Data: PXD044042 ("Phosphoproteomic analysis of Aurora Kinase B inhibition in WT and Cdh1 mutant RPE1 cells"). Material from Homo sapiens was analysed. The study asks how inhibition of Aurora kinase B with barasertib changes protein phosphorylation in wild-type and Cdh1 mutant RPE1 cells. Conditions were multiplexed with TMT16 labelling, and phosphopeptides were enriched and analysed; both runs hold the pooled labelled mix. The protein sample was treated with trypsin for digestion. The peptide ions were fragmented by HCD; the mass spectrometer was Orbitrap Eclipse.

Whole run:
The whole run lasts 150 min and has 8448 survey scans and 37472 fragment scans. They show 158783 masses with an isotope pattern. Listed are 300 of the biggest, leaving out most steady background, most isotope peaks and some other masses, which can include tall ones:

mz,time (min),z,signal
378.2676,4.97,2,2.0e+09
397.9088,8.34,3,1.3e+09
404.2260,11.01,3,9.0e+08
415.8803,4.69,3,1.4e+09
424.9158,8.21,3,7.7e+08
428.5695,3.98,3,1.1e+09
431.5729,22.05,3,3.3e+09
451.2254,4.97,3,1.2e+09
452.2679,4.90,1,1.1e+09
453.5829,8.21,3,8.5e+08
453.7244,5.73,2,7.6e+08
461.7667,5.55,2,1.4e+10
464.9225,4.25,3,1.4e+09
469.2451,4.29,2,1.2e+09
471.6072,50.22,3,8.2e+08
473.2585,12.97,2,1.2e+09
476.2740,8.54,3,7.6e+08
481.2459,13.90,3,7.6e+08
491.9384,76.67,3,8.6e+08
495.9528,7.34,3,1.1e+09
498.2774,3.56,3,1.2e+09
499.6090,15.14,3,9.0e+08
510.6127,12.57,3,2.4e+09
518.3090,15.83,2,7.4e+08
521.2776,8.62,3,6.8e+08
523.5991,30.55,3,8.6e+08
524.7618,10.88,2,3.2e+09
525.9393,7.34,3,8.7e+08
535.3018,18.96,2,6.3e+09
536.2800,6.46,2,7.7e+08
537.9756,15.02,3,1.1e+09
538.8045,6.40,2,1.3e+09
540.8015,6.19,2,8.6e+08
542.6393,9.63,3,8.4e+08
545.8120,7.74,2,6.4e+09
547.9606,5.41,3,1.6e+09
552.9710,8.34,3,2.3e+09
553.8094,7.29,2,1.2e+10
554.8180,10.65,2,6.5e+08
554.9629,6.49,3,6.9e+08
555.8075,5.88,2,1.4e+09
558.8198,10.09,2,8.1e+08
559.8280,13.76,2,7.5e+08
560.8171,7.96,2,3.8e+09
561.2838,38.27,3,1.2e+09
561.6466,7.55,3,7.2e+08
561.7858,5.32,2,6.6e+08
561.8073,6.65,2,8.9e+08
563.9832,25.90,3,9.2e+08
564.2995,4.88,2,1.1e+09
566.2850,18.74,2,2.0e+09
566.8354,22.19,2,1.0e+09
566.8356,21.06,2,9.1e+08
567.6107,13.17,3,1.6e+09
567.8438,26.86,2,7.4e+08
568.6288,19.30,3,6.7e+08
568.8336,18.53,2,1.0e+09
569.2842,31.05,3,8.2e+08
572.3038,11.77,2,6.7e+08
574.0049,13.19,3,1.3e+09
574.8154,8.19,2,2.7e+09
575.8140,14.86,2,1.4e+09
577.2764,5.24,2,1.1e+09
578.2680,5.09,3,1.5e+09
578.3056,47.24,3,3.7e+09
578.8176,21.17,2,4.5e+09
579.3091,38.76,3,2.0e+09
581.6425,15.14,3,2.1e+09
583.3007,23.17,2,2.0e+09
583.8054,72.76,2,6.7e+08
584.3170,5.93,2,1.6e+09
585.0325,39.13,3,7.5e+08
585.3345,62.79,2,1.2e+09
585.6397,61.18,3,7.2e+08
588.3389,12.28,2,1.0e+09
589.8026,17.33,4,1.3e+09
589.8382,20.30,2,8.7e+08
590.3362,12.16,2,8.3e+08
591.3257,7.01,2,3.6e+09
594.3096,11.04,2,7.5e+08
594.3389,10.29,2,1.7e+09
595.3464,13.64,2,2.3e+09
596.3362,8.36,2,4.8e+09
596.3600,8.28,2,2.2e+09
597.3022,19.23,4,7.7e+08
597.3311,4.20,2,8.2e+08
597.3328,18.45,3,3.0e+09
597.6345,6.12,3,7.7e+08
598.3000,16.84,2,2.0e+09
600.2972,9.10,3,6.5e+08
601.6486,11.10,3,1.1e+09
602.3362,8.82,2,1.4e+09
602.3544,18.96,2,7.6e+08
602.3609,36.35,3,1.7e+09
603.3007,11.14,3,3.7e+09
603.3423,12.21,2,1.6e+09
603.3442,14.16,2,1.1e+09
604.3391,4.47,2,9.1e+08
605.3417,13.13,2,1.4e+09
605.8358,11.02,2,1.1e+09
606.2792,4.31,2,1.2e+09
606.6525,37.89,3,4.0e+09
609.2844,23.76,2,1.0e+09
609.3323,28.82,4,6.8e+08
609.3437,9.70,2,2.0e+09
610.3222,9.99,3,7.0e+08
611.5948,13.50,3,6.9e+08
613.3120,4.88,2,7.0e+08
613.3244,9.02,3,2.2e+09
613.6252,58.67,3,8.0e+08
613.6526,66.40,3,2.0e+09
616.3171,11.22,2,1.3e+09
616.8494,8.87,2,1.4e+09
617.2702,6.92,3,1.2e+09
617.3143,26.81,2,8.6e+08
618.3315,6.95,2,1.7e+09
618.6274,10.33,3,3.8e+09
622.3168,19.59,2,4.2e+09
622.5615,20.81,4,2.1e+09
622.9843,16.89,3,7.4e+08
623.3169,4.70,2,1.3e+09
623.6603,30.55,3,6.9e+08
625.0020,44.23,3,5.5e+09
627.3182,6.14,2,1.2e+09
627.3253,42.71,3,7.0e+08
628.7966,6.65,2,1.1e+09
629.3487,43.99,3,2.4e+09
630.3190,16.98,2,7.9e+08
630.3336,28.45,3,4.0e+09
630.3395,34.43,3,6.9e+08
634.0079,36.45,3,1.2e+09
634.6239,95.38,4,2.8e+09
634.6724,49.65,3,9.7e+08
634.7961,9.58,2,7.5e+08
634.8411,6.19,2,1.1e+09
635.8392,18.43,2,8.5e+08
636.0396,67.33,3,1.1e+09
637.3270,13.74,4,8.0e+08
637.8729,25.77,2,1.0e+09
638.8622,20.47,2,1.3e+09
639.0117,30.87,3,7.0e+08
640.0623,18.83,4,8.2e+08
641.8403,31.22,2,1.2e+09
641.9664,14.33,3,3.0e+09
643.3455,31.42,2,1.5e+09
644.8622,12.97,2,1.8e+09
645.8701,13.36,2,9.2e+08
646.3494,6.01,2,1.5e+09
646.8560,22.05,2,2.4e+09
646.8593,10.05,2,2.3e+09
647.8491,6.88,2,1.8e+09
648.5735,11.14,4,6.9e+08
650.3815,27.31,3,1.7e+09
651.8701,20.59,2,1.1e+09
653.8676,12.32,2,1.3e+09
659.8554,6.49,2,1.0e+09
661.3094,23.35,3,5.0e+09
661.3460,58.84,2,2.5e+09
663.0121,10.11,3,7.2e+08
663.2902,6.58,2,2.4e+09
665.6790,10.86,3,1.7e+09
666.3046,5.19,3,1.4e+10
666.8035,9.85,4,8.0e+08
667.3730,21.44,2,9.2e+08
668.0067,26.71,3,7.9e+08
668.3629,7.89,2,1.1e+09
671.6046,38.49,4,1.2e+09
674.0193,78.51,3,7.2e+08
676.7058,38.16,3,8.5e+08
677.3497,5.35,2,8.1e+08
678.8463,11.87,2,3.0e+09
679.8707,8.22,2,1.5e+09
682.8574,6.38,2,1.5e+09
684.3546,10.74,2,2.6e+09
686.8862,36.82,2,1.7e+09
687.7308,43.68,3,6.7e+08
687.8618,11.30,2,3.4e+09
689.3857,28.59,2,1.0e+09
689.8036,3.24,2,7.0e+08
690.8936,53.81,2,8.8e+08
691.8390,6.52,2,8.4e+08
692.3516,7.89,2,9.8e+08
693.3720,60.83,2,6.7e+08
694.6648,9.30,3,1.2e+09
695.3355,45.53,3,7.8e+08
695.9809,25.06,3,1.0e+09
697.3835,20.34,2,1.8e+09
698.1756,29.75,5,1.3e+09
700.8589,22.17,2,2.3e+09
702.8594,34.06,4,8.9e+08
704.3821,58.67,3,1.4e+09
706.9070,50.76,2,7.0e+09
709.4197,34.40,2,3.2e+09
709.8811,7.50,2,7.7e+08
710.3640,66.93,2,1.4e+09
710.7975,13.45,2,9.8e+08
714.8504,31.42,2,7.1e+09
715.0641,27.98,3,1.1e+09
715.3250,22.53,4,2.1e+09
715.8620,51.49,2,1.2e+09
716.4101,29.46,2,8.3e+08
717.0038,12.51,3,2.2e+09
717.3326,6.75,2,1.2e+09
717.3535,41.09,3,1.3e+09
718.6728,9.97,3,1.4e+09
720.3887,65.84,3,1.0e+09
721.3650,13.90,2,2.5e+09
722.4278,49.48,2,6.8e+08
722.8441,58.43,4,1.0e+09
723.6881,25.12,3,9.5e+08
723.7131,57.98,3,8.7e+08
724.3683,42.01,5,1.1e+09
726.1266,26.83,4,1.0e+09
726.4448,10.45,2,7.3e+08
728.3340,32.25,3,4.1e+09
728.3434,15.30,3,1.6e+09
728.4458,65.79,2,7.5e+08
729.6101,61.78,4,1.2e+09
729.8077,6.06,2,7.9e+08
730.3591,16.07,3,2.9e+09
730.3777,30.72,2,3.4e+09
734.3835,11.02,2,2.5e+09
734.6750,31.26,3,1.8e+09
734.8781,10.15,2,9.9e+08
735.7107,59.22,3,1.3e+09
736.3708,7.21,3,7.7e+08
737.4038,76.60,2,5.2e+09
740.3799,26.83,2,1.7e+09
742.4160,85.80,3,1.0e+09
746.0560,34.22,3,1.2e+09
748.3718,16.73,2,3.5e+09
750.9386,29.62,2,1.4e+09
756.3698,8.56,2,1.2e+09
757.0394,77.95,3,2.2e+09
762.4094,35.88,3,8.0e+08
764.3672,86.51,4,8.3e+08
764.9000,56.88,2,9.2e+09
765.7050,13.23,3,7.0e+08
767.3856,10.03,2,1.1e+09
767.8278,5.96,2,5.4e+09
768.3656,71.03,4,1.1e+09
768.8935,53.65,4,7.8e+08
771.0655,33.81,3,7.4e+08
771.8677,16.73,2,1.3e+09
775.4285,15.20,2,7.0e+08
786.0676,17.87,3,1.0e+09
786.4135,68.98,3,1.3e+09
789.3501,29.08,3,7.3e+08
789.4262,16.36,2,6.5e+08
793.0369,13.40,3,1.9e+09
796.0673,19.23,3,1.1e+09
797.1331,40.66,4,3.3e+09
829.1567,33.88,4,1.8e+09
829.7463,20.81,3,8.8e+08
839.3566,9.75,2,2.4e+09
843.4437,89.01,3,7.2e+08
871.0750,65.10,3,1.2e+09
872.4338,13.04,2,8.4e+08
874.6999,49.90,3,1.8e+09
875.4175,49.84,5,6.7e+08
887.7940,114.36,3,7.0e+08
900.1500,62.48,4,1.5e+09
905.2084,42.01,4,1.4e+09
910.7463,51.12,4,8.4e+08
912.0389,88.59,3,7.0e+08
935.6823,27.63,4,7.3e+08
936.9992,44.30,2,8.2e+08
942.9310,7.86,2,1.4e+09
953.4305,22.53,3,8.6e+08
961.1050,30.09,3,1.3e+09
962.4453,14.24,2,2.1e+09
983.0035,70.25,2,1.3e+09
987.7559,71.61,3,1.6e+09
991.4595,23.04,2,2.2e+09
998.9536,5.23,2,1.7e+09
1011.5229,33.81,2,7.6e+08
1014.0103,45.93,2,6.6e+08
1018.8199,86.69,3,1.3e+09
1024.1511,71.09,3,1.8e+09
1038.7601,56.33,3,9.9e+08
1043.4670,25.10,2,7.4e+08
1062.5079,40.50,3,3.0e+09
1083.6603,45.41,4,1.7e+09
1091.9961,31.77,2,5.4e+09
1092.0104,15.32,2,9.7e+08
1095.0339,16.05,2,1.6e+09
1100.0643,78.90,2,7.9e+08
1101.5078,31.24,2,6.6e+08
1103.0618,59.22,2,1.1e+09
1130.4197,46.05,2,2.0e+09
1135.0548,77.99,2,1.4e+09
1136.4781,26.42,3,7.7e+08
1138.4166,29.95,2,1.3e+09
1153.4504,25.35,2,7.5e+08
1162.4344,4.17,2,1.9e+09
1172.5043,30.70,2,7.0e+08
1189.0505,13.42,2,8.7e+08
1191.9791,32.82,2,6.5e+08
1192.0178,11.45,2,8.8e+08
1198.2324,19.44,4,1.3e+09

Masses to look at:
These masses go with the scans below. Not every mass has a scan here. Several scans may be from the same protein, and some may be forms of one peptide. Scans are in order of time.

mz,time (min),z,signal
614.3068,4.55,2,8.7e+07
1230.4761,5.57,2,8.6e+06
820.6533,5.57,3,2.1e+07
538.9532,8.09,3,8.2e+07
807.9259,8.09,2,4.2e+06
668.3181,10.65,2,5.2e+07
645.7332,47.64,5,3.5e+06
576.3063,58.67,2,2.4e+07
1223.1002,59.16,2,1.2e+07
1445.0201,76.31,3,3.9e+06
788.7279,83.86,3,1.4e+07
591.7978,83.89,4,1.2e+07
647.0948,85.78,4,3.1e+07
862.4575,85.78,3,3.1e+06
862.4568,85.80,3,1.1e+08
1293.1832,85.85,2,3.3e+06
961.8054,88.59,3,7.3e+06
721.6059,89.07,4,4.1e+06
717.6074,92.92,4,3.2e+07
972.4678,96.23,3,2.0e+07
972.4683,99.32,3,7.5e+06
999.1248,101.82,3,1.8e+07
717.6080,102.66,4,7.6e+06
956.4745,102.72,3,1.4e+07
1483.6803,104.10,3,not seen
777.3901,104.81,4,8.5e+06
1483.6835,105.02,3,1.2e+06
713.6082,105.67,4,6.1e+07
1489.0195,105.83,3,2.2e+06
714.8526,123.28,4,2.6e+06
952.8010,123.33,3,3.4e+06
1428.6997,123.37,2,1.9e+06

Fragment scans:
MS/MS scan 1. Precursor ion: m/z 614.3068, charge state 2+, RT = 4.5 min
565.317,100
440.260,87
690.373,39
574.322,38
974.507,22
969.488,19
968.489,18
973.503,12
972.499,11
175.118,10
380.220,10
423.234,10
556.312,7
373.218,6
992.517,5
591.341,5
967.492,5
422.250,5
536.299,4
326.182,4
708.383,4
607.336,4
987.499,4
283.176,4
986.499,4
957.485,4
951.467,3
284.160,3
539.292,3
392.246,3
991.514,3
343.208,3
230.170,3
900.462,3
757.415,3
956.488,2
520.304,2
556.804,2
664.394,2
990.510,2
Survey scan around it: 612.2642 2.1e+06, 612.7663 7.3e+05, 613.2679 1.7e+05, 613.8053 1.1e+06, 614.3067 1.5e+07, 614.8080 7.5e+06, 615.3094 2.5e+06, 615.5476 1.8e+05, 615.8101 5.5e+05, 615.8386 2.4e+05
Peptide candidates: {"[+304.2071]-SGSAT[+79.9663]PPAR": "99%"}
From: Isoform 3 of Na(+)/H(+) exchange regulatory cofactor NHE-RF2 (NHERF2, Q15599-3)
Identified fragments:
  565.317 precursor-H3PO4 2+
  440.260 y_4
  690.373 b_5-H3PO4
  175.118 y_1
  423.234 y_4-NH3
  422.250 y_4-H2O
  536.299 b_3
  326.182 y_3-NH3
  607.336 b_4
  392.246 b_1
  343.208 y_3

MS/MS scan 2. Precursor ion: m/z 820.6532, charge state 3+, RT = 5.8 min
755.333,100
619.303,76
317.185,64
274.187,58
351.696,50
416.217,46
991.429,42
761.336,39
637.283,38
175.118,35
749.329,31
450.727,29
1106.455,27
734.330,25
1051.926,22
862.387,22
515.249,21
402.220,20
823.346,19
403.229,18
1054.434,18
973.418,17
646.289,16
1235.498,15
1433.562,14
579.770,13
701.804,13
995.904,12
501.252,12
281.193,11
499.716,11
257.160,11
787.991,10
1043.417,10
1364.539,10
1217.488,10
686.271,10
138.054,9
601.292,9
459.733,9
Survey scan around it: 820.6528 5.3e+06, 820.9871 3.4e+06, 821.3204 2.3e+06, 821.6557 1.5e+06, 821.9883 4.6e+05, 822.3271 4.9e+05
Peptide candidates: {"[+304.2071]-RGDS[+79.9663]ES[+79.9663]EEDEQDSEEVR": "99%"}
From: Splicing factor C9orf78 (C9orf78, Q9NZ63)
Identified fragments:
  619.303 y_5
  317.185 b_3 2+
  274.187 y_2
  351.696 b_4-H3PO4 2+
  416.217 b_5-H3PO4 2+
  991.429 y_8
  175.118 y_1
  1106.455 y_9
  734.330 y_6
  862.387 y_7
  515.249 y_4-NH3
  403.229 y_3
  973.418 y_8-H2O
  1235.498 y_10
  1433.562 y_12-H3PO4
  499.716 b_6-H3PO4 2+
  257.160 y_2-NH3
  787.991 precursor-H3PO4 3+
  1364.539 y_11
  1217.488 y_10-H2O
  686.271 b_9-H3PO4 2+
  601.292 y_5-H2O

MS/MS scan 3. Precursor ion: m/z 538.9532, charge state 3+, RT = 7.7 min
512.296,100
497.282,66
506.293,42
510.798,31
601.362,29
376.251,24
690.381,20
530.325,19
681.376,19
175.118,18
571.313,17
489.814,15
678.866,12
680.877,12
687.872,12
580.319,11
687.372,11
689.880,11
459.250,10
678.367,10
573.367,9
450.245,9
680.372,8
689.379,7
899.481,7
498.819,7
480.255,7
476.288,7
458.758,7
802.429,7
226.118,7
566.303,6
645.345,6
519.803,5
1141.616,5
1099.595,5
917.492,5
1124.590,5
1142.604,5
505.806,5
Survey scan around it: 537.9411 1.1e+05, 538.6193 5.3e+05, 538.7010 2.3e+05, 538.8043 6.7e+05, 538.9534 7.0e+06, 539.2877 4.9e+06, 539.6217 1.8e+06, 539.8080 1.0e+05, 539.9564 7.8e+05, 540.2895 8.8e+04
Peptide candidates: {"[+304.2071]-APGAPPRS[+79.9663]PPQR": "99%"}
From: Isoform 3 of Na(+)/H(+) exchange regulatory cofactor NHE-RF2 (NHERF2, Q15599-3)
Identified fragments:
  497.282 y_4
  506.293 precursor-H3PO4 3+
  510.798 b_8-H3PO4 2+
  601.362 b_4
  376.251 b_1
  530.325 b_3
  175.118 y_1
  571.313 y_11-H3PO4 2+
  573.367 a_4
  480.255 y_4-NH3
  476.288 b_7 2+
  458.758 y_8-H3PO4 2+
  226.118 int. PQ
  566.303 y_5-H3PO4
  1141.616 y_11-H3PO4

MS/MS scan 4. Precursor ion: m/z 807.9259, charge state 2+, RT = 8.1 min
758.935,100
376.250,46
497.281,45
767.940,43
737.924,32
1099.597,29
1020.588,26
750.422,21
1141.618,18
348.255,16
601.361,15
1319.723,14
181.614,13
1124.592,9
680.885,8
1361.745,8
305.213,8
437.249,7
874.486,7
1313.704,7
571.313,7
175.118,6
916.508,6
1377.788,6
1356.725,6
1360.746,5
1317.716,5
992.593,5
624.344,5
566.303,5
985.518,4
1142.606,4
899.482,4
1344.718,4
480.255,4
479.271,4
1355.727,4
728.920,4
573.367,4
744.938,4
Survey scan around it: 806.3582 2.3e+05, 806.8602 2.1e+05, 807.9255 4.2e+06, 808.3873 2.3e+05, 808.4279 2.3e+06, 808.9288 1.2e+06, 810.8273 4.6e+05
The same neutral mass as scan 3, in a different charge state and at about the same time. The peaks in common include that scan's b_1, b_4, y_1 and y_4.
Peptide candidates: {"[+304.2071]-APGAPPRS[+79.9663]PPQR": "90%"}
From: Isoform 3 of Na(+)/H(+) exchange regulatory cofactor NHE-RF2 (NHERF2, Q15599-3)
Identified fragments:
  758.935 precursor-H3PO4 2+
  376.250 b_1
  497.281 y_4
  1020.588 b_8-H3PO4
  1141.618 y_11-H3PO4
  348.255 a_1
  601.361 b_4
  305.213 intact tag
  571.313 y_11-H3PO4 2+
  175.118 y_1
  916.508 y_8-H3PO4
  566.303 y_5-H3PO4
  480.255 y_4-NH3
  479.271 y_4-H2O
  573.367 a_4

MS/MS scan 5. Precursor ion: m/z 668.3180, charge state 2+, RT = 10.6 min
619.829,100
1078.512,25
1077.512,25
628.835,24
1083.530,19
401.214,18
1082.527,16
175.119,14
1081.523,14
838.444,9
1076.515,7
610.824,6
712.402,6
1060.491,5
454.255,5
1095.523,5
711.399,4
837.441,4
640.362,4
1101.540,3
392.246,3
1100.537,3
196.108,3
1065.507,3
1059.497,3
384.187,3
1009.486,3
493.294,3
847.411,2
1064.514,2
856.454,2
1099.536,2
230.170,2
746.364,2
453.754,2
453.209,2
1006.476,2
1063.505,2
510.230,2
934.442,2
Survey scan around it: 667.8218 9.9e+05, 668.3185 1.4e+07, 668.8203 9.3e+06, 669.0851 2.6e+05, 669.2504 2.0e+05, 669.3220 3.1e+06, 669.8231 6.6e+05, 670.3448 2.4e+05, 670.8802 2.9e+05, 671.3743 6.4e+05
Peptide candidates: {"[+304.2071]-STFAGS[+79.9663]PER": "90%"}
From: CWF19-like protein 2 (CWF19L2, Q2TBE0)
Identified fragments:
  401.214 y_3
  175.119 y_1
  711.399 b_4
  837.441 b_6-H3PO4
  640.362 b_3
  392.246 b_1
  384.187 y_3-NH3
  493.294 b_2

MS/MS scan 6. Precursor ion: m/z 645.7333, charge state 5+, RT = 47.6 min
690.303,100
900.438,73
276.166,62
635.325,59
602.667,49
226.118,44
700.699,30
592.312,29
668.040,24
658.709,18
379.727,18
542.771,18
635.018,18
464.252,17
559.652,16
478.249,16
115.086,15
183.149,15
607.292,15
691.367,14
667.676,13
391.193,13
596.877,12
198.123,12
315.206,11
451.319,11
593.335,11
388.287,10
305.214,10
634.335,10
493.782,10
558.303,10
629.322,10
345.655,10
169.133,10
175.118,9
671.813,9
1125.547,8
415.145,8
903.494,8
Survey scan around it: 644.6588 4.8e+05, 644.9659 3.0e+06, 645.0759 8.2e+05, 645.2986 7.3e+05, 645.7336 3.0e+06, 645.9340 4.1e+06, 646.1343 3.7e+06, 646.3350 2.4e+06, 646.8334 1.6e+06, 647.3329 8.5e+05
Peptide candidates: {"[+304.2071]-RVS[+79.9663]EVEEEK[+304.2071]EPVPQPLPSDDTR": "99%"}
From: U4/U6.U5 tri-snRNP-associated protein 1 (SART1, O43290)
Identified fragments:
  690.303 y_6
  900.438 y_8
  276.166 y_2
  635.325 b_10 3+
  226.118 int. PQ
  700.699 b_12 3+
  592.312 b_9 3+
  379.727 b_4-H3PO4 2+
  542.771 b_6 2+
  478.249 b_5 2+
  607.292 b_7 2+
  667.676 b_11 3+
  391.193 y_3
  198.123 int. PQ-CO
  315.206 b_3-H3PO4 2+
  305.214 intact tag
  493.782 b_6-H3PO4 2+
  558.303 b_7-H3PO4 2+
  345.655 y_6 2+
  175.118 y_1
  671.813 b_8 2+
  1125.547 y_10
  415.145 int. PSDD
  903.494 b_10-H3PO4 2+

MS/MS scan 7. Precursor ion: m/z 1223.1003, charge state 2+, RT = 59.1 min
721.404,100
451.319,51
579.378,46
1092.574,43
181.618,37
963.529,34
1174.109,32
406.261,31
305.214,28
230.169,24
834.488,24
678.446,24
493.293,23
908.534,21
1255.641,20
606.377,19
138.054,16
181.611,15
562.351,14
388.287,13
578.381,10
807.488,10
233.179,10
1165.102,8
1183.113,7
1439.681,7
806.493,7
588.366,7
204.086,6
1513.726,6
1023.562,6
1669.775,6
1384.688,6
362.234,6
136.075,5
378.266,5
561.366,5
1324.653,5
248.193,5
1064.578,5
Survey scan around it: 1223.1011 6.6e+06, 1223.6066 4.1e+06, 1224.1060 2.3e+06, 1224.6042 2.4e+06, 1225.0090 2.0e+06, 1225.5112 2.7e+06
Peptide candidates: {"[+304.2071]-TSLDIEEYS[+79.9663]DTEVQK[+304.2071]": "99%"}
From: Thiopurine S-methyltransferase (TPMT, P51580)
Identified fragments:
  721.404 b_4
  451.319 y_1
  579.378 y_2
  1092.574 b_7
  963.529 b_6
  1174.109 precursor-H3PO4 2+
  406.261 b_1
  305.214 intact tag
  834.488 b_5
  678.446 y_3
  493.293 b_2
  908.534 y_5
  1255.641 b_8
  606.377 b_3
  562.351 y_2-NH3
  578.381 a_3
  807.488 y_4
  1439.681 b_10-H3PO4
  806.493 a_5
  588.366 b_3-H2O
  1513.726 y_10-H3PO4
  1023.562 y_6
  1669.775 b_12-H3PO4
  1384.688 y_9-H3PO4
  136.075 Imm-Y
  378.266 a_1
  561.366 y_2-H2O
  1324.653 b_9-H3PO4
  1064.578 a_7

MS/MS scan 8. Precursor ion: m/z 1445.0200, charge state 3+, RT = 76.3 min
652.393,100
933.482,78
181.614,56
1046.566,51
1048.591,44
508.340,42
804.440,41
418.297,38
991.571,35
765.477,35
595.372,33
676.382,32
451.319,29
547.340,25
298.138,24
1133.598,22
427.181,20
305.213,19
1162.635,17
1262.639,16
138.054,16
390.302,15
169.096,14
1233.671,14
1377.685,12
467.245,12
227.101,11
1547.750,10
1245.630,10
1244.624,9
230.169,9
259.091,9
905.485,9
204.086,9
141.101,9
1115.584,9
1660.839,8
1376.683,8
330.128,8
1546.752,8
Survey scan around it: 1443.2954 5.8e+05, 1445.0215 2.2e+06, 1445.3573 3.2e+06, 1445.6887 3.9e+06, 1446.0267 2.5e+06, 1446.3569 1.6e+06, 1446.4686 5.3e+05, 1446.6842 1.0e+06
Peptide candidates: {"[+304.2071]-IEEQELSENTS[+79.9663]LPAEEANGSLSEEEANGPELGSGK[+304.2071]": "25%", "[+304.2071]-IEEQELSENTSLPAEEANGSLS[+79.9663]EEEANGPELGSGK[+304.2071]": "25%", "[+304.2071]-IEEQELSENTSLPAEEANGS[+79.9663]LSEEEANGPELGSGK[+304.2071]": "25%", "[+304.2071]-IEEQELSENT[+79.9663]SLPAEEANGSLSEEEANGPELGSGK[+304.2071]": "20%"}
Same sequence; the site is what is uncertain.
From: Telomerase Cajal body protein 1 (WRAP53, Q9BUR4)
Identified fragments for the leading candidate:
  652.393 y_4
  933.482 b_5
  1046.566 b_6
  1048.591 y_8
  508.340 y_2
  804.440 b_4
  418.297 b_1
  991.571 y_7
  765.477 y_5
  595.372 y_3
  676.382 b_3
  451.319 y_1
  547.340 b_2
  298.138 int. PAE
  1133.598 b_7
  427.181 int. PAEE
  305.213 intact tag
  1162.635 y_9
  1262.639 b_8
  390.302 a_1
  169.096 int. PA
  1233.671 y_10
  1377.685 b_9 13C
  227.101 int. PE
  1547.750 b_11-H3PO4 13C
  1245.630 b_8-H2O 13C
  1244.624 b_8-H2O
  259.091 int. EE
  905.485 a_5
  141.101 int. PA-CO
  1115.584 b_7-H2O
  1376.683 b_9
  330.128 int. AEE
  1546.752 b_11-H3PO4

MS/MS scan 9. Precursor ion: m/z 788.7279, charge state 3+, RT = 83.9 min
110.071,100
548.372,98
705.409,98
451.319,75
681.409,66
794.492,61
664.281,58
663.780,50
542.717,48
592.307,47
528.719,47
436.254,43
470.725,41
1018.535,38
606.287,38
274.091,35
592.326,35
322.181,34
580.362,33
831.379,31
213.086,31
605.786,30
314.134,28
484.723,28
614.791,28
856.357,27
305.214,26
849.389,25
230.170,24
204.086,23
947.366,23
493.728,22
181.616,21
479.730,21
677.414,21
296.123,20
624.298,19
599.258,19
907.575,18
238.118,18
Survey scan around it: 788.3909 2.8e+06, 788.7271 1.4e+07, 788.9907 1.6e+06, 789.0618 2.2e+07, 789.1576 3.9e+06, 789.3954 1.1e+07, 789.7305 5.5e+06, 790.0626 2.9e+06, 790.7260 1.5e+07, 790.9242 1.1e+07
Peptide candidates: {"[+304.2071]-MSS[+79.9663]PC[+57.0215]HIEMILTEK[+304.2071]": "90%", "[+304.2071]-MS[+79.9663]SPC[+57.0215]HIEMILTEK[+304.2071]": "10%"}
Same sequence; the site is what is uncertain.
From: Large ribosomal subunit protein uL22 (RPL17, P18621)
Identified fragments for the leading candidate:
  110.071 Imm-H
  451.319 y_1
  681.409 y_3
  794.492 y_4
  664.281 b_8 2+ 13C
  663.780 b_8 2+
  542.717 b_6 2+
  592.307 b_3-H3PO4
  436.254 b_1
  580.362 y_2
  614.791 b_8-H3PO4 2+
  305.214 intact tag
  849.389 b_5-H3PO4
  947.366 b_5
  493.728 b_6-H3PO4 2+
  599.258 b_7 2+
  907.575 y_5

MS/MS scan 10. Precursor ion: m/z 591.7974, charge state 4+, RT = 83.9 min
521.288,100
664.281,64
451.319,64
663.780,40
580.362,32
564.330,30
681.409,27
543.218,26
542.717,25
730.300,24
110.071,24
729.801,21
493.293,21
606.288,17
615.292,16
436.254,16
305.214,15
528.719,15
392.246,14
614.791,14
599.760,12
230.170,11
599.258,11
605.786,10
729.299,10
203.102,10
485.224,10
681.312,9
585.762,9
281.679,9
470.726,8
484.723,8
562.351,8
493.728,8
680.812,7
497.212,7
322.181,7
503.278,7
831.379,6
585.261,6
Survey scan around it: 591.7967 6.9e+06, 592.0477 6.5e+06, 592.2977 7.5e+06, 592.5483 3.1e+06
The same neutral mass as scan 9, in a different charge state and at about the same time. Shared peaks include scan 9's b_1, b_6 2+, b_7 2+, b_8 2+, y_1, y_2 and y_3.
Peptide candidates: {"[+304.2071]-MSS[+79.9663]PC[+57.0215]HIEMILTEK[+304.2071]": "80%", "[+304.2071]-MS[+79.9663]SPC[+57.0215]HIEMILTEK[+304.2071]": "15%"}
Same sequence; the site is what is uncertain.
From: Large ribosomal subunit protein uL22 (RPL17, P18621)
Identified fragments for the leading candidate:
  664.281 b_8 2+ 13C
  451.319 y_1
  663.780 b_8 2+
  580.362 y_2
  681.409 y_3
  543.218 b_6 2+ 13C
  542.717 b_6 2+
  110.071 Imm-H
  615.292 b_8-H3PO4 2+ 13C
  436.254 b_1
  305.214 intact tag
  614.791 b_8-H3PO4 2+
  599.760 b_7 2+ 13C
  599.258 b_7 2+
  729.299 b_9 2+
  281.679 y_2-H2O 2+
  562.351 y_2-H2O
  493.728 b_6-H3PO4 2+

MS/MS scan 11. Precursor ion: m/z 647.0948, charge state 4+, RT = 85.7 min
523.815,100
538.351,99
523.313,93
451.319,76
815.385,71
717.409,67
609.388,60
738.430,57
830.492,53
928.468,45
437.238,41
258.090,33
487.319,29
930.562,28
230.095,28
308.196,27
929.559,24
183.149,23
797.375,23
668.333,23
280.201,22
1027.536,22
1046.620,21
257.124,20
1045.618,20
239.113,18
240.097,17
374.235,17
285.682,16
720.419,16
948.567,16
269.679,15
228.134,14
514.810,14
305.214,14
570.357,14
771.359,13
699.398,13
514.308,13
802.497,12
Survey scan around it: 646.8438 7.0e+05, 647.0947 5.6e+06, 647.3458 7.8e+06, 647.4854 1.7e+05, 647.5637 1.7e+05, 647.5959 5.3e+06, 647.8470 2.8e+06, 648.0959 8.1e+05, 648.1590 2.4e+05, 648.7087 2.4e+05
Peptide candidates: {"[+304.2071]-S[+79.9663]LTELVQQPC[+57.0215]PPIEASK[+304.2071]": "98%"}
From: Homeobox protein cut-like 1 (CUX1, P39880)
Identified fragments:
  523.815 y_7 2+ 13C
  538.351 y_2
  523.313 y_7 2+
  451.319 y_1
  815.385 b_4
  717.409 b_4-H3PO4
  609.388 y_3
  738.430 y_4
  830.492 b_5-H3PO4
  928.468 b_5
  437.238 int. PPIE
  258.090 int. PC[+57.0215]
  487.319 b_2-H3PO4
  930.562 y_6-H2O
  230.095 int. PC[+57.0215]-CO
  308.196 int. PPI
  929.559 b_6-H3PO4
  797.375 b_4-H2O
  668.333 b_3-H2O
  1027.536 b_6
  1046.620 y_7 13C
  257.124 int. QQ
  1045.618 y_7
  720.419 y_4-H2O
  948.567 y_6
  269.679 y_2 2+
  228.134 int. VQ
  514.810 y_7-H2O 2+ 13C
  305.214 intact tag
  514.308 y_7-H2O 2+

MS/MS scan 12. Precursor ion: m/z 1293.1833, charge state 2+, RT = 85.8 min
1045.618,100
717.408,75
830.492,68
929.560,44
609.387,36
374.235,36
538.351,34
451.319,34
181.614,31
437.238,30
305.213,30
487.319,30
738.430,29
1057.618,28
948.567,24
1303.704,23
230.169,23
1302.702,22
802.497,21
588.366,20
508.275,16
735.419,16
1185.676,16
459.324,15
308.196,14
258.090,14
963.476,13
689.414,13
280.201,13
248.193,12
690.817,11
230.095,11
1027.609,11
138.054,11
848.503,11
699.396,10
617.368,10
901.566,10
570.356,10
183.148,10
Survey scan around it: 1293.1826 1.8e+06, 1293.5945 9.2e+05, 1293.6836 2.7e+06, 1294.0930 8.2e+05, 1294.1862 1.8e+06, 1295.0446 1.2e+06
Same neutral mass as scan 11, at another charge and at about the same time. Recurring here: scan 11's y_1, y_2, y_3, y_4, y_6 and y_7.
Peptide candidates: {"[+304.2071]-S[+79.9663]LTELVQQPC[+57.0215]PPIEASK[+304.2071]": "99%"}
From: Homeobox protein cut-like 1 (CUX1, P39880)
Identified fragments:
  1045.618 y_7
  717.408 b_4-H3PO4
  830.492 b_5-H3PO4
  929.560 b_6-H3PO4
  609.387 y_3
  538.351 y_2
  451.319 y_1
  437.238 int. PPIE
  305.213 intact tag
  487.319 b_2-H3PO4
  738.430 y_4
  1057.618 b_7-H3PO4
  948.567 y_6
  1303.704 y_9 13C
  1302.702 y_9
  588.366 b_3-H3PO4
  508.275 int. PPIEA
  1185.676 b_8-H3PO4
  308.196 int. PPI
  258.090 int. PC[+57.0215]
  230.095 int. PC[+57.0215]-CO
  1027.609 y_7-H2O

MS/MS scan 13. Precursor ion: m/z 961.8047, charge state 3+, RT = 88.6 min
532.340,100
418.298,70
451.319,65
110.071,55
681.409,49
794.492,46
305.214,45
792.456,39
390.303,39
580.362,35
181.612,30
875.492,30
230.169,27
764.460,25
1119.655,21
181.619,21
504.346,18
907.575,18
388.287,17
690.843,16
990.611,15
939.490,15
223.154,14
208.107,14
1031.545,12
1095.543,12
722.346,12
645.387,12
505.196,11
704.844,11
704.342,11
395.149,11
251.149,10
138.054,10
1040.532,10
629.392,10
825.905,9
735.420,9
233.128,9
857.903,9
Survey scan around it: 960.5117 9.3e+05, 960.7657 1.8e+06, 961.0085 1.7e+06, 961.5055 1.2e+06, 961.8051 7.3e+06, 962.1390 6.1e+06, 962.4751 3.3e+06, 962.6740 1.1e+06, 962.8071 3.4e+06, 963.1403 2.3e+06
Against scan 9, this peptide measures about 519.23 Da heavier. Shared peaks include scan 9's y_1, y_2, y_3, y_4 and y_5.
Peptide candidates: {"[+304.2071]-INPYM[+15.9949]SS[+79.9663]PC[+57.0215]HIEM[+15.9949]ILTEK[+304.2071]": "65%", "[+304.2071]-INPYM[+15.9949]S[+79.9663]SPC[+57.0215]HIEM[+15.9949]ILTEK[+304.2071]": "30%"}
Same sequence; the site is what is uncertain.
From: Large ribosomal subunit protein uL22 (RPL17, P18621)
Identified fragments for the leading candidate:
  532.340 b_2
  418.298 b_1
  451.319 y_1
  110.071 Imm-H
  681.409 y_3
  794.492 y_4
  305.214 intact tag
  792.456 b_4
  390.303 a_1
  580.362 y_2
  875.492 b_5-CH4SO
  764.460 a_4
  1119.655 y_7-CH4SO
  504.346 a_2
  907.575 y_5
  990.611 y_6-CH4SO
  939.490 b_5
  223.154 int. HI-CO
  1095.543 b_7-H3PO4
  395.149 int. PC[+57.0215]H
  251.149 int. HI
  629.392 b_3

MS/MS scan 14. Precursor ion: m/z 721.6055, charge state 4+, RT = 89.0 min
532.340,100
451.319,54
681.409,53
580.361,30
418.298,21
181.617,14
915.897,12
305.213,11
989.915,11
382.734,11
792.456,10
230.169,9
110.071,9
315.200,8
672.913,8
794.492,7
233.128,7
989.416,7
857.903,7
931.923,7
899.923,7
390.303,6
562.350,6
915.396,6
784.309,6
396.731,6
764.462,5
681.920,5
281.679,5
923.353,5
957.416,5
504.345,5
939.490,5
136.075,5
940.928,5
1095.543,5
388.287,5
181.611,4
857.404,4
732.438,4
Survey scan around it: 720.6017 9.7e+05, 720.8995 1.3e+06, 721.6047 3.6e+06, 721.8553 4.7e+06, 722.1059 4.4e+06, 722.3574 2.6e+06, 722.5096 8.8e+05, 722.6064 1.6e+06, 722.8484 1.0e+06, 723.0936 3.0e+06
Compared with scan 9, the neutral mass is about 519.23 Da heavier. Recurring here: scan 9's y_1, y_2, y_3 and y_4.
Peptide candidates: {"[+304.2071]-INPYM[+15.9949]SS[+79.9663]PC[+57.0215]HIEM[+15.9949]ILTEK[+304.2071]": "80%", "[+304.2071]-INPYM[+15.9949]S[+79.9663]SPC[+57.0215]HIEM[+15.9949]ILTEK[+304.2071]": "15%"}
Same sequence; the site is what is uncertain.
From: Large ribosomal subunit protein uL22 (RPL17, P18621)
Identified fragments for the leading candidate:
  532.340 b_2
  451.319 y_1
  681.409 y_3
  580.361 y_2
  418.298 b_1
  915.897 b_12 2+ 13C
  305.213 intact tag
  792.456 b_4
  110.071 Imm-H
  794.492 y_4
  390.303 a_1
  562.350 y_2-H2O
  915.396 b_12 2+
  784.309 int. PC[+57.0215]HIEM[+15.9949]
  764.462 a_4
  281.679 y_2-H2O 2+
  504.345 a_2
  939.490 b_5
  136.075 Imm-Y
  1095.543 b_7-H3PO4

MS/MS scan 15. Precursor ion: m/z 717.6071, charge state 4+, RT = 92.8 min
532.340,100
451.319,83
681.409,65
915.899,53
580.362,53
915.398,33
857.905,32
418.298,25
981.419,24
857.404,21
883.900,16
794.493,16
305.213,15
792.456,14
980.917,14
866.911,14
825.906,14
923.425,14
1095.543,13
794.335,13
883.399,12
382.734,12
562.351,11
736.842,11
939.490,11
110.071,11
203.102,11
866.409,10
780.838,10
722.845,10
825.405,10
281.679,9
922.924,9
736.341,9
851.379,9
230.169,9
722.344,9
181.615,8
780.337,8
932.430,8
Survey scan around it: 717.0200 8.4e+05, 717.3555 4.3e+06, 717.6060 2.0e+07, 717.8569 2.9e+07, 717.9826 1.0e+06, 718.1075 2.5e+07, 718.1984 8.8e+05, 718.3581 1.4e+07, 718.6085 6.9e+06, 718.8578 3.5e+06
Relative to scan 9, the neutral mass is about 503.24 Da heavier. Recurring here: that scan's y_1, y_2, y_3 and y_4. Moved by the same mass, divided by the ion's charge: scan 9's b_1 to 939.490 (b_5 here), b_6 2+ to 794.335 (b_10 2+ here), b_8 2+ to 915.398 (b_12 2+ here).
Peptide candidates: {"[+304.2071]-INPYM[+15.9949]SS[+79.9663]PC[+57.0215]HIEMILTEK[+304.2071]": "80%", "[+304.2071]-INPYM[+15.9949]S[+79.9663]SPC[+57.0215]HIEMILTEK[+304.2071]": "20%"}
Same sequence; the site is what is uncertain.
From: Large ribosomal subunit protein uL22 (RPL17, P18621)
Identified fragments for the leading candidate:
  532.340 b_2
  451.319 y_1
  681.409 y_3
  915.899 b_12 2+ 13C
  580.362 y_2
  915.398 b_12 2+
  418.298 b_1
  981.419 b_13 2+ 13C
  794.493 y_4
  305.213 intact tag
  792.456 b_4
  980.917 b_13 2+
  866.911 b_12-H3PO4 2+ 13C
  1095.543 b_7-H3PO4
  794.335 b_10 2+
  562.351 y_2-H2O
  939.490 b_5
  110.071 Imm-H
  866.409 b_12-H3PO4 2+
  281.679 y_2-H2O 2+

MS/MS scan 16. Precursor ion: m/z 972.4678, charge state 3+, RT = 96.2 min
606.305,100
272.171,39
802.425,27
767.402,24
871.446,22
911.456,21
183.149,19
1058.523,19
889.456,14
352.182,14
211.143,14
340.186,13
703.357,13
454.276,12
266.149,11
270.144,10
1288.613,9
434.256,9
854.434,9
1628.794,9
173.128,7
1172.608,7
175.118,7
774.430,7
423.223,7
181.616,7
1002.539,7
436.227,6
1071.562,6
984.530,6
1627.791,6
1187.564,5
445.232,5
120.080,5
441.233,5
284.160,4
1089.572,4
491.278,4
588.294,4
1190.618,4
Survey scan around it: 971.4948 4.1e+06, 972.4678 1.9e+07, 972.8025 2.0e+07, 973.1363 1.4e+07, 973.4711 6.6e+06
Peptide candidates: {"[+304.2071]-EGDPVSLSTPLETEFGSPSELS[+79.9663]PR": "98%"}
From: Telomerase Cajal body protein 1 (WRAP53, Q9BUR4)
Identified fragments:
  606.305 b_3
  272.171 y_2
  802.425 b_5
  767.402 y_7-H3PO4
  871.446 b_6-H2O
  911.456 y_9-H3PO4
  183.149 int. PL-CO
  1058.523 y_10-H3PO4
  889.456 b_6
  211.143 int. PL
  340.186 int. PLE
  703.357 b_4
  454.276 y_4-H3PO4
  266.149 int. PVS-H2O
  1288.613 y_12-H3PO4
  434.256 b_1
  854.434 y_8-H3PO4
  1628.794 y_15-H3PO4 13C
  1172.608 b_9-H2O
  175.118 y_1
  774.430 a_5
  1002.539 b_7
  1071.562 b_8-H2O
  984.530 b_7-H2O
  1627.791 y_15-H3PO4
  1187.564 y_11-H3PO4
  120.080 Imm-F
  441.233 int. TPLE
  284.160 int. PVS
  1089.572 b_8
  491.278 b_2
  588.294 b_3-H2O
  1190.618 b_9

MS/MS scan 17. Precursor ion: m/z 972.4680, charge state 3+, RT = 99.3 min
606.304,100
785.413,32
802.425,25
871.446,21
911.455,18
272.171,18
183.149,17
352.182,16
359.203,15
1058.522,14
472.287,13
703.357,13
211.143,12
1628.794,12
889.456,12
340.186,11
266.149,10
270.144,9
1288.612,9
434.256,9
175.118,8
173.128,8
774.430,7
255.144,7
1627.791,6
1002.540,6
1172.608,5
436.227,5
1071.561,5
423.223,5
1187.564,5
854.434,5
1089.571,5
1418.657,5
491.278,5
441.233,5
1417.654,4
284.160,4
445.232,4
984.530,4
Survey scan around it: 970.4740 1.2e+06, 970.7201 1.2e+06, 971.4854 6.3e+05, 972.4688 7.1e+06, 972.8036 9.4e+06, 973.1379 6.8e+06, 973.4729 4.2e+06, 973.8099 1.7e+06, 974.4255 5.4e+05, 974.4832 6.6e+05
Same precursor as scan 16, but 3 min later. A modification may sit on another residue here, which would move the fragments between the two sites. The peaks in common include scan 16's b_3, b_4, b_5, b_6, b_7, b_8, y_1 and y_2.
Peptide candidates: {"[+304.2071]-EGDPVSLSTPLETEFGS[+79.9663]PSELSPR": "99%"}
From: Telomerase Cajal body protein 1 (WRAP53, Q9BUR4)
Identified fragments:
  606.304 b_3
  785.413 y_7
  802.425 b_5
  871.446 b_6-H2O
  911.455 y_9-H3PO4
  272.171 y_2
  183.149 int. PL-CO
  359.203 y_3
  1058.522 y_10-H3PO4
  472.287 y_4
  703.357 b_4
  211.143 int. PL
  1628.794 y_15-H3PO4 13C
  889.456 b_6
  340.186 int. PLE
  266.149 int. PVS-H2O
  1288.612 y_12-H3PO4
  434.256 b_1
  175.118 y_1
  774.430 a_5
  255.144 y_2-NH3
  1627.791 y_15-H3PO4
  1002.540 b_7
  1172.608 b_9-H2O
  1071.561 b_8-H2O
  1187.564 y_11-H3PO4
  854.434 y_8-H3PO4
  1089.571 b_8
  1418.657 y_13-H3PO4 13C
  491.278 b_2
  441.233 int. TPLE
  1417.654 y_13-H3PO4
  284.160 int. PVS
  984.530 b_7-H2O

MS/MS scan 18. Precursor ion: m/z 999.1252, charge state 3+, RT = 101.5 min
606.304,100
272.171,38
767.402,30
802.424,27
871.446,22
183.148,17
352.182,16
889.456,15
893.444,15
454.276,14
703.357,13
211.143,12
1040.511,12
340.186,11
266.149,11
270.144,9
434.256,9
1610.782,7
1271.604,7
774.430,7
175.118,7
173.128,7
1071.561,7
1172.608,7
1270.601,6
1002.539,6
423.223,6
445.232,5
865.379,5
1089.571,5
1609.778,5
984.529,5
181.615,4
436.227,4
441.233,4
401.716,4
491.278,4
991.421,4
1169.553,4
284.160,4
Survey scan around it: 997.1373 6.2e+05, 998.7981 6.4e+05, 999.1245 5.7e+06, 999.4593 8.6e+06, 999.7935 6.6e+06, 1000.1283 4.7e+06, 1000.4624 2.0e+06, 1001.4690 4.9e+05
Compared with scan 17, the neutral mass is about 79.97 Da heavier. The peaks in common include that scan's b_3, b_4, b_5, b_6, b_7, b_8, y_1 and y_2. Moved by the same mass: scan 17's y_7 to 865.379.
Peptide candidates: {"[+304.2071]-EGDPVSLSTPLETEFGS[+79.9663]PSELS[+79.9663]PR": "98%"}
From: Telomerase Cajal body protein 1 (WRAP53, Q9BUR4)
Identified fragments:
  606.304 b_3
  272.171 y_2
  767.402 y_7-H3PO4
  802.424 b_5
  871.446 b_6-H2O
  183.148 int. PL-CO
  889.456 b_6
  454.276 y_4-H3PO4
  703.357 b_4
  211.143 int. PL
  340.186 int. PLE
  266.149 int. PVS-H2O
  434.256 b_1
  774.430 a_5
  175.118 y_1
  1071.561 b_8-H2O
  1172.608 b_9-H2O
  1002.539 b_7
  865.379 y_7
  1089.571 b_8
  984.529 b_7-H2O
  441.233 int. TPLE
  491.278 b_2
  991.421 y_9-H3PO4
  284.160 int. PVS

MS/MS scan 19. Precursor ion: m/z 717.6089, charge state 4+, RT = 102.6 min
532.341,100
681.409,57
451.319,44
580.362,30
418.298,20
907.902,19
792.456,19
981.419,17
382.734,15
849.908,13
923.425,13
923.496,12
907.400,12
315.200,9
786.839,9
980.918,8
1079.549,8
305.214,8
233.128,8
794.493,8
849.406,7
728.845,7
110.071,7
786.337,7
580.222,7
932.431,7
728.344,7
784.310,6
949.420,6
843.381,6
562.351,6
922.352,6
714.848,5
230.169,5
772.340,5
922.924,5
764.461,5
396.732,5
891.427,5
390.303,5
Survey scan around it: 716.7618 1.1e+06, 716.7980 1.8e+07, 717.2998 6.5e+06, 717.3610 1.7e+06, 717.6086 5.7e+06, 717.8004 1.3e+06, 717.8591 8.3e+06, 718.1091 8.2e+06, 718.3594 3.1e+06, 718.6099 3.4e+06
Relative to scan 9, this peptide measures about 503.24 Da heavier. Shared peaks include that scan's y_1, y_2, y_3 and y_4.
Peptide candidates: {"[+304.2071]-INPYMSS[+79.9663]PC[+57.0215]HIEM[+15.9949]ILTEK[+304.2071]": "85%", "[+304.2071]-INPYMS[+79.9663]SPC[+57.0215]HIEM[+15.9949]ILTEK[+304.2071]": "10%"}
Same sequence; the site is what is uncertain.
From: Large ribosomal subunit protein uL22 (RPL17, P18621)
Identified fragments for the leading candidate:
  532.341 b_2
  681.409 y_3
  451.319 y_1
  580.362 y_2
  418.298 b_1
  907.902 b_12 2+ 13C
  792.456 b_4
  981.419 b_13 2+ 13C
  923.496 b_5
  907.400 b_12 2+
  786.839 b_10 2+ 13C
  980.918 b_13 2+
  1079.549 b_7-H3PO4
  305.214 intact tag
  794.493 y_4
  110.071 Imm-H
  786.337 b_10 2+
  784.310 int. PC[+57.0215]HIEM[+15.9949]
  562.351 y_2-H2O
  764.461 a_4
  390.303 a_1

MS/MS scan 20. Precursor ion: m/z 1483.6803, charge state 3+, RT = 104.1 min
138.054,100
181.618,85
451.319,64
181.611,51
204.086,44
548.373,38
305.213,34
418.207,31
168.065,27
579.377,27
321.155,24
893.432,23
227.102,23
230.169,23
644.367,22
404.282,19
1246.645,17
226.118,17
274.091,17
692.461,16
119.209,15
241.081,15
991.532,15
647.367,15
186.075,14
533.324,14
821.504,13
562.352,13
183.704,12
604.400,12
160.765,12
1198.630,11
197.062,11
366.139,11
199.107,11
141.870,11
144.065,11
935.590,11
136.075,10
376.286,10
Peptide candidates: {"[+304.2071]-VENMDIS[+79.9663]DEEEGGAPPPGS[+79.9663]PQVLEEDEAELELQK[+304.2071]": "60%"}
From: U4/U6.U5 tri-snRNP-associated protein 1 (SART1, O43290), if the peptide is right
Identified fragments:
  451.319 y_1
  305.213 intact tag
  579.377 y_2
  893.432 b_5
  404.282 b_1
  226.118 int. GAP
  692.461 y_3
  647.367 b_3
  533.324 b_2
  821.504 y_4
  562.352 y_2-NH3
  376.286 a_1

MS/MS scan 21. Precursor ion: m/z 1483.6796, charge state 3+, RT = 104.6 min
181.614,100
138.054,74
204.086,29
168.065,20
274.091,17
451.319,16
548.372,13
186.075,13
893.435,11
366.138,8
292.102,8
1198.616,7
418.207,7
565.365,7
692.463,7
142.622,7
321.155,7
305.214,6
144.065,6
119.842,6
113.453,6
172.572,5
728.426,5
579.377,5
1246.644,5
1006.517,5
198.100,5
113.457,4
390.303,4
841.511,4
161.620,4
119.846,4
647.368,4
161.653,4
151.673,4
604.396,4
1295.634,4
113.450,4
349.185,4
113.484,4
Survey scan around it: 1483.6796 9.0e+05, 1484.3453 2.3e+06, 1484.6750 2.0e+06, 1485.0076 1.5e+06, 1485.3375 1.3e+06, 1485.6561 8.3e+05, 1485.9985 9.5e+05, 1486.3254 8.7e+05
Peptide candidates: {"[+304.2071]-VENMDIS[+79.9663]DEEEGGAPPPGS[+79.9663]PQVLEEDEAELELQK[+304.2071]": "60%"}
From: U4/U6.U5 tri-snRNP-associated protein 1 (SART1, O43290), if the peptide is right
Identified fragments:
  451.319 y_1
  893.435 b_5
  692.463 y_3
  305.214 intact tag
  579.377 y_2
  1006.517 b_6
  647.368 b_3

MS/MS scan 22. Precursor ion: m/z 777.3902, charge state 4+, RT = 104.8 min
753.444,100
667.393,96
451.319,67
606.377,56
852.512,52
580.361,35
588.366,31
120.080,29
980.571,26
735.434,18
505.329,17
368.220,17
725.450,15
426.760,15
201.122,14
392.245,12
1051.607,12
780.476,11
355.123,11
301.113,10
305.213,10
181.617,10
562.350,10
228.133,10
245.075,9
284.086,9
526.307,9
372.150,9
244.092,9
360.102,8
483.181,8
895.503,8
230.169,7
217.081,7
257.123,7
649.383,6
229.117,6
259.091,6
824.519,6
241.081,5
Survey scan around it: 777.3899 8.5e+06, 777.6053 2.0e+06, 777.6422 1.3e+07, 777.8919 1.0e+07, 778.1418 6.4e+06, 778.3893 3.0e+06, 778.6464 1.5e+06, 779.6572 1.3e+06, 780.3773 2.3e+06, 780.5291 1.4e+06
Peptide candidates: {"[+304.2071]-SLTFVQAGQDLEENMDEDISEK[+304.2071]": "99%"}
From: NudC domain-containing protein 1 (NUDCD1, Q96RS6)
Identified fragments:
  753.444 b_4
  667.393 y_3
  451.319 y_1
  606.377 b_3
  852.512 b_5
  580.361 y_2
  588.366 b_3-H2O
  120.080 Imm-F
  980.571 b_6
  735.434 b_4-H2O
  505.329 b_2
  725.450 a_4
  201.122 int. IS
  392.245 b_1
  1051.607 b_7
  780.476 y_4
  301.113 int. GQD
  305.213 intact tag
  562.350 y_2-H2O
  228.133 int. VQ
  245.075 int. DE
  372.150 int. AGQD
  244.092 int. QD
  360.102 int. DED
  895.503 y_5
  217.081 int. SE
  257.123 int. QAG
  649.383 y_3-H2O
  229.117 int. DL
  259.091 int. EE
  824.519 a_5
  241.081 int. EE-H2O

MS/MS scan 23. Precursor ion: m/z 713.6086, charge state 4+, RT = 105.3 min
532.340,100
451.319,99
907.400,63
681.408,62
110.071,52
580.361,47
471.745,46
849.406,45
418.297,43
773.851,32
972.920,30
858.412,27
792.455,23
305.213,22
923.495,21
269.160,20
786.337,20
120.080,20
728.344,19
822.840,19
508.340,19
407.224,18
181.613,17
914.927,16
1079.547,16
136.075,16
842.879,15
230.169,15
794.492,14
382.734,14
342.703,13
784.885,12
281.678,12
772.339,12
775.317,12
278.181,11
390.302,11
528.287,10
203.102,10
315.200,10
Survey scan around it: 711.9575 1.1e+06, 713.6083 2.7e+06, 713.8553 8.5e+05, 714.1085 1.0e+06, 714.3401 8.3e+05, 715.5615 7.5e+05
Relative to scan 19, the neutral mass is about 16.00 Da lighter. Shared peaks include scan 19's b_4, b_5, b_10 2+, b_12 2+, y_1, y_2, y_3 and y_4. Shifted by that mass, divided by the ion's charge: that scan's b_13 2+ to 972.920.
Peptide candidates: {"[+304.2071]-INPYMSS[+79.9663]PC[+57.0215]HIEMILTEK[+304.2071]": "80%", "[+304.2071]-INPYMS[+79.9663]SPC[+57.0215]HIEMILTEK[+304.2071]": "20%"}
Same sequence; the site is what is uncertain.
From: Large ribosomal subunit protein uL22 (RPL17, P18621)
Identified fragments for the leading candidate:
  532.340 b_2
  451.319 y_1
  907.400 b_12 2+
  681.408 y_3
  110.071 Imm-H
  580.361 y_2
  418.297 b_1
  972.920 b_13 2+
  858.412 b_12-H3PO4 2+
  792.455 b_4
  305.213 intact tag
  923.495 b_5
  786.337 b_10 2+
  1079.547 b_7-H3PO4
  136.075 Imm-Y
  842.879 b_11 2+
  794.492 y_4
  281.678 y_2-H2O 2+
  390.302 a_1

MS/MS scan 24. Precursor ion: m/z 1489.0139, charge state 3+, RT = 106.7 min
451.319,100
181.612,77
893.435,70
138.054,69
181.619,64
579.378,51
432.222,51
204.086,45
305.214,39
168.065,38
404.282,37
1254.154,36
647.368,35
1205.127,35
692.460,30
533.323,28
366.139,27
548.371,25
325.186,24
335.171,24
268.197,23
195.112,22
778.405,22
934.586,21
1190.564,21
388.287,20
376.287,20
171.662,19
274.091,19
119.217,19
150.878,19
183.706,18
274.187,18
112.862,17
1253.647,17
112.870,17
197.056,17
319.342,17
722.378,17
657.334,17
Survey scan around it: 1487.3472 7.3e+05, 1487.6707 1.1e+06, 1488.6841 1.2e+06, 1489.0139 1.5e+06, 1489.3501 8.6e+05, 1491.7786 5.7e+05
Peptide candidates: {"[+304.2071]-VENMDIS[+79.9663]DEEEGGAPPP[+15.9949]GS[+79.9663]PQVLEEDEAELELQK[+304.2071]": "75%"}
From: U4/U6.U5 tri-snRNP-associated protein 1 (SART1, O43290), if the peptide is right
Identified fragments:
  451.319 y_1
  893.435 b_5
  579.378 y_2
  305.214 intact tag
  404.282 b_1
  1254.154 y_20-H3PO4 2+
  647.368 b_3
  692.460 y_3
  533.323 b_2
  325.186 int. PQV
  778.405 b_4
  934.586 y_5
  1190.564 b_8-H3PO4
  376.287 a_1

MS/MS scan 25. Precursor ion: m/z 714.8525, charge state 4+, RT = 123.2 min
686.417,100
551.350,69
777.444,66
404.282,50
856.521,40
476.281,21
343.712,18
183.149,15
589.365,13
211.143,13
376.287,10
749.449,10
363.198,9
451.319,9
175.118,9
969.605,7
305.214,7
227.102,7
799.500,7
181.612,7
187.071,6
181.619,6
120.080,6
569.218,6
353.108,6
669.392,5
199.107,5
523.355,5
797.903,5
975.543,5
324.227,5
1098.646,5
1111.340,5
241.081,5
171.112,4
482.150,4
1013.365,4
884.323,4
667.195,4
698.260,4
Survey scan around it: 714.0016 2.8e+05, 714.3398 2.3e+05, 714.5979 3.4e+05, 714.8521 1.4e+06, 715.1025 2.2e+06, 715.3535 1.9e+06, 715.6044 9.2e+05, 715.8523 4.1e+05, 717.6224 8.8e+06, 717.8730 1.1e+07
Peptide candidates: {"[+304.2071]-VFPEPTES[+79.9663]GDEGEELGLPLLSTR": "95%", "[+304.2071]-VFPEPT[+79.9663]ESGDEGEELGLPLLSTR": "5%"}
Same sequence; the site is what is uncertain.
From: Telomerase Cajal body protein 1 (WRAP53, Q9BUR4)
Identified fragments for the leading candidate:
  686.417 y_6
  551.350 b_2
  777.444 b_4
  404.282 b_1
  856.521 y_8
  476.281 y_4
  343.712 y_6 2+
  183.149 int. LP-CO
  589.365 y_5
  211.143 int. LP
  376.287 a_1
  749.449 a_4
  363.198 y_3
  175.118 y_1
  969.605 y_9
  305.214 intact tag
  227.102 int. PE
  799.500 y_7
  187.071 int. EG
  120.080 Imm-F
  669.392 y_6-NH3
  199.107 int. PT
  523.355 a_2
  975.543 b_6
  324.227 int. LPL
  1098.646 y_10
  171.112 int. LG
  667.195 int. PTES[+79.9663]GD

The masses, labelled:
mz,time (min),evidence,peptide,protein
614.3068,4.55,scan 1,[+304.2071]-SGSAT[+79.9663]PPAR,NHERF2
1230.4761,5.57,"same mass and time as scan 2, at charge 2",[+304.2071]-RGDS[+79.9663]ES[+79.9663]EEDEQDSEEVR,C9orf78
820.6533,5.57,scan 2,[+304.2071]-RGDS[+79.9663]ES[+79.9663]EEDEQDSEEVR,C9orf78
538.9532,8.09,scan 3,[+304.2071]-APGAPPRS[+79.9663]PPQR,NHERF2
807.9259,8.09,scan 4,[+304.2071]-APGAPPRS[+79.9663]PPQR,NHERF2
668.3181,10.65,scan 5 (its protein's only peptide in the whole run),[+304.2071]-STFAGS[+79.9663]PER,CWF19L2 (rests on one peptide)
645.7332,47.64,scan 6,[+304.2071]-RVS[+79.9663]EVEEEK[+304.2071]EPVPQPLPSDDTR,SART1
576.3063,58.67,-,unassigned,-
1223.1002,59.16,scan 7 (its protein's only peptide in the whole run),[+304.2071]-TSLDIEEYS[+79.9663]DTEVQK[+304.2071],TPMT (rests on one peptide)
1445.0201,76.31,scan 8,[+304.2071]-IEEQELSENTS[+79.9663]LPAEEANGSLSEEEANGPELGSGK[+304.2071] (site uncertain),WRAP53
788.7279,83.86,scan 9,[+304.2071]-MSS[+79.9663]PC[+57.0215]HIEMILTEK[+304.2071] (site uncertain),RPL17
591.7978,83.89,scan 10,[+304.2071]-MSS[+79.9663]PC[+57.0215]HIEMILTEK[+304.2071] (site uncertain),RPL17
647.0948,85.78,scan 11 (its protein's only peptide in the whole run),[+304.2071]-S[+79.9663]LTELVQQPC[+57.0215]PPIEASK[+304.2071],CUX1 (rests on one peptide)
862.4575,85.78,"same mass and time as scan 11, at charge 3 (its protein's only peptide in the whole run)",[+304.2071]-S[+79.9663]LTELVQQPC[+57.0215]PPIEASK[+304.2071],CUX1 (rests on one peptide)
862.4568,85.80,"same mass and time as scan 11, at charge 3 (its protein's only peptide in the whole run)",[+304.2071]-S[+79.9663]LTELVQQPC[+57.0215]PPIEASK[+304.2071],CUX1 (rests on one peptide)
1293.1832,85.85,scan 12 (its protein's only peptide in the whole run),[+304.2071]-S[+79.9663]LTELVQQPC[+57.0215]PPIEASK[+304.2071],CUX1 (rests on one peptide)
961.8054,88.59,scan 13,[+304.2071]-INPYM[+15.9949]SS[+79.9663]PC[+57.0215]HIEM[+15.9949]ILTEK[+304.2071] (site uncertain),RPL17
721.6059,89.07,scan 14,[+304.2071]-INPYM[+15.9949]SS[+79.9663]PC[+57.0215]HIEM[+15.9949]ILTEK[+304.2071] (site uncertain),RPL17
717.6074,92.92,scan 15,[+304.2071]-INPYM[+15.9949]SS[+79.9663]PC[+57.0215]HIEMILTEK[+304.2071] (site uncertain),RPL17
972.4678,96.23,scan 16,[+304.2071]-EGDPVSLSTPLETEFGSPSELS[+79.9663]PR,WRAP53
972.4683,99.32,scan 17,[+304.2071]-EGDPVSLSTPLETEFGS[+79.9663]PSELSPR,WRAP53
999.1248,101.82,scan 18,[+304.2071]-EGDPVSLSTPLETEFGS[+79.9663]PSELS[+79.9663]PR,WRAP53
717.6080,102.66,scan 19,[+304.2071]-INPYMSS[+79.9663]PC[+57.0215]HIEM[+15.9949]ILTEK[+304.2071] (site uncertain),RPL17
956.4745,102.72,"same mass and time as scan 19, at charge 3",[+304.2071]-INPYMSS[+79.9663]PC[+57.0215]HIEM[+15.9949]ILTEK[+304.2071] (site uncertain),RPL17
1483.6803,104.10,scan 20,[+304.2071]-VENMDIS[+79.9663]DEEEGGAPPPGS[+79.9663]PQVLEEDEAELELQK[+304.2071] (uncertain),"SART1, if the peptide is right"
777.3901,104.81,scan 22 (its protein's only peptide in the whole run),[+304.2071]-SLTFVQAGQDLEENMDEDISEK[+304.2071],NUDCD1 (rests on one peptide)
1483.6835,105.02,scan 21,[+304.2071]-VENMDIS[+79.9663]DEEEGGAPPPGS[+79.9663]PQVLEEDEAELELQK[+304.2071] (uncertain),"SART1, if the peptide is right"
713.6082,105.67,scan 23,[+304.2071]-INPYMSS[+79.9663]PC[+57.0215]HIEMILTEK[+304.2071] (site uncertain),RPL17
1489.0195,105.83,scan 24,[+304.2071]-VENMDIS[+79.9663]DEEEGGAPPP[+15.9949]GS[+79.9663]PQVLEEDEAELELQK[+304.2071] (uncertain),"SART1, if the peptide is right"
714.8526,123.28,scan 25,[+304.2071]-VFPEPTES[+79.9663]GDEGEELGLPLLSTR (site uncertain),WRAP53
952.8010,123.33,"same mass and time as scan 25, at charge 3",[+304.2071]-VFPEPTES[+79.9663]GDEGEELGLPLLSTR (site uncertain),WRAP53
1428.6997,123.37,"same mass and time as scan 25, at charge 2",[+304.2071]-VFPEPTES[+79.9663]GDEGEELGLPLLSTR (site uncertain),WRAP53

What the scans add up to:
- Scans 1, 3 and 4: 2 peptides of Isoform 3 of Na(+)/H(+) exchange regulatory cofactor NHE-RF2 (NHERF2, Q15599-3). These scans cover residues 4-24 of its 226 residues.
- Scans 8, 16, 17, 18 and 25: 3 peptides of Telomerase Cajal body protein 1 (WRAP53, Q9BUR4). These scans cover residues 69-127 and 484-506 of its 548 residues.
- Scans 9, 10, 13, 14, 15, 19 and 23: 2 peptides of Large ribosomal subunit protein uL22 (RPL17, P18621). These scans cover residues 136-153 of its 184 residues.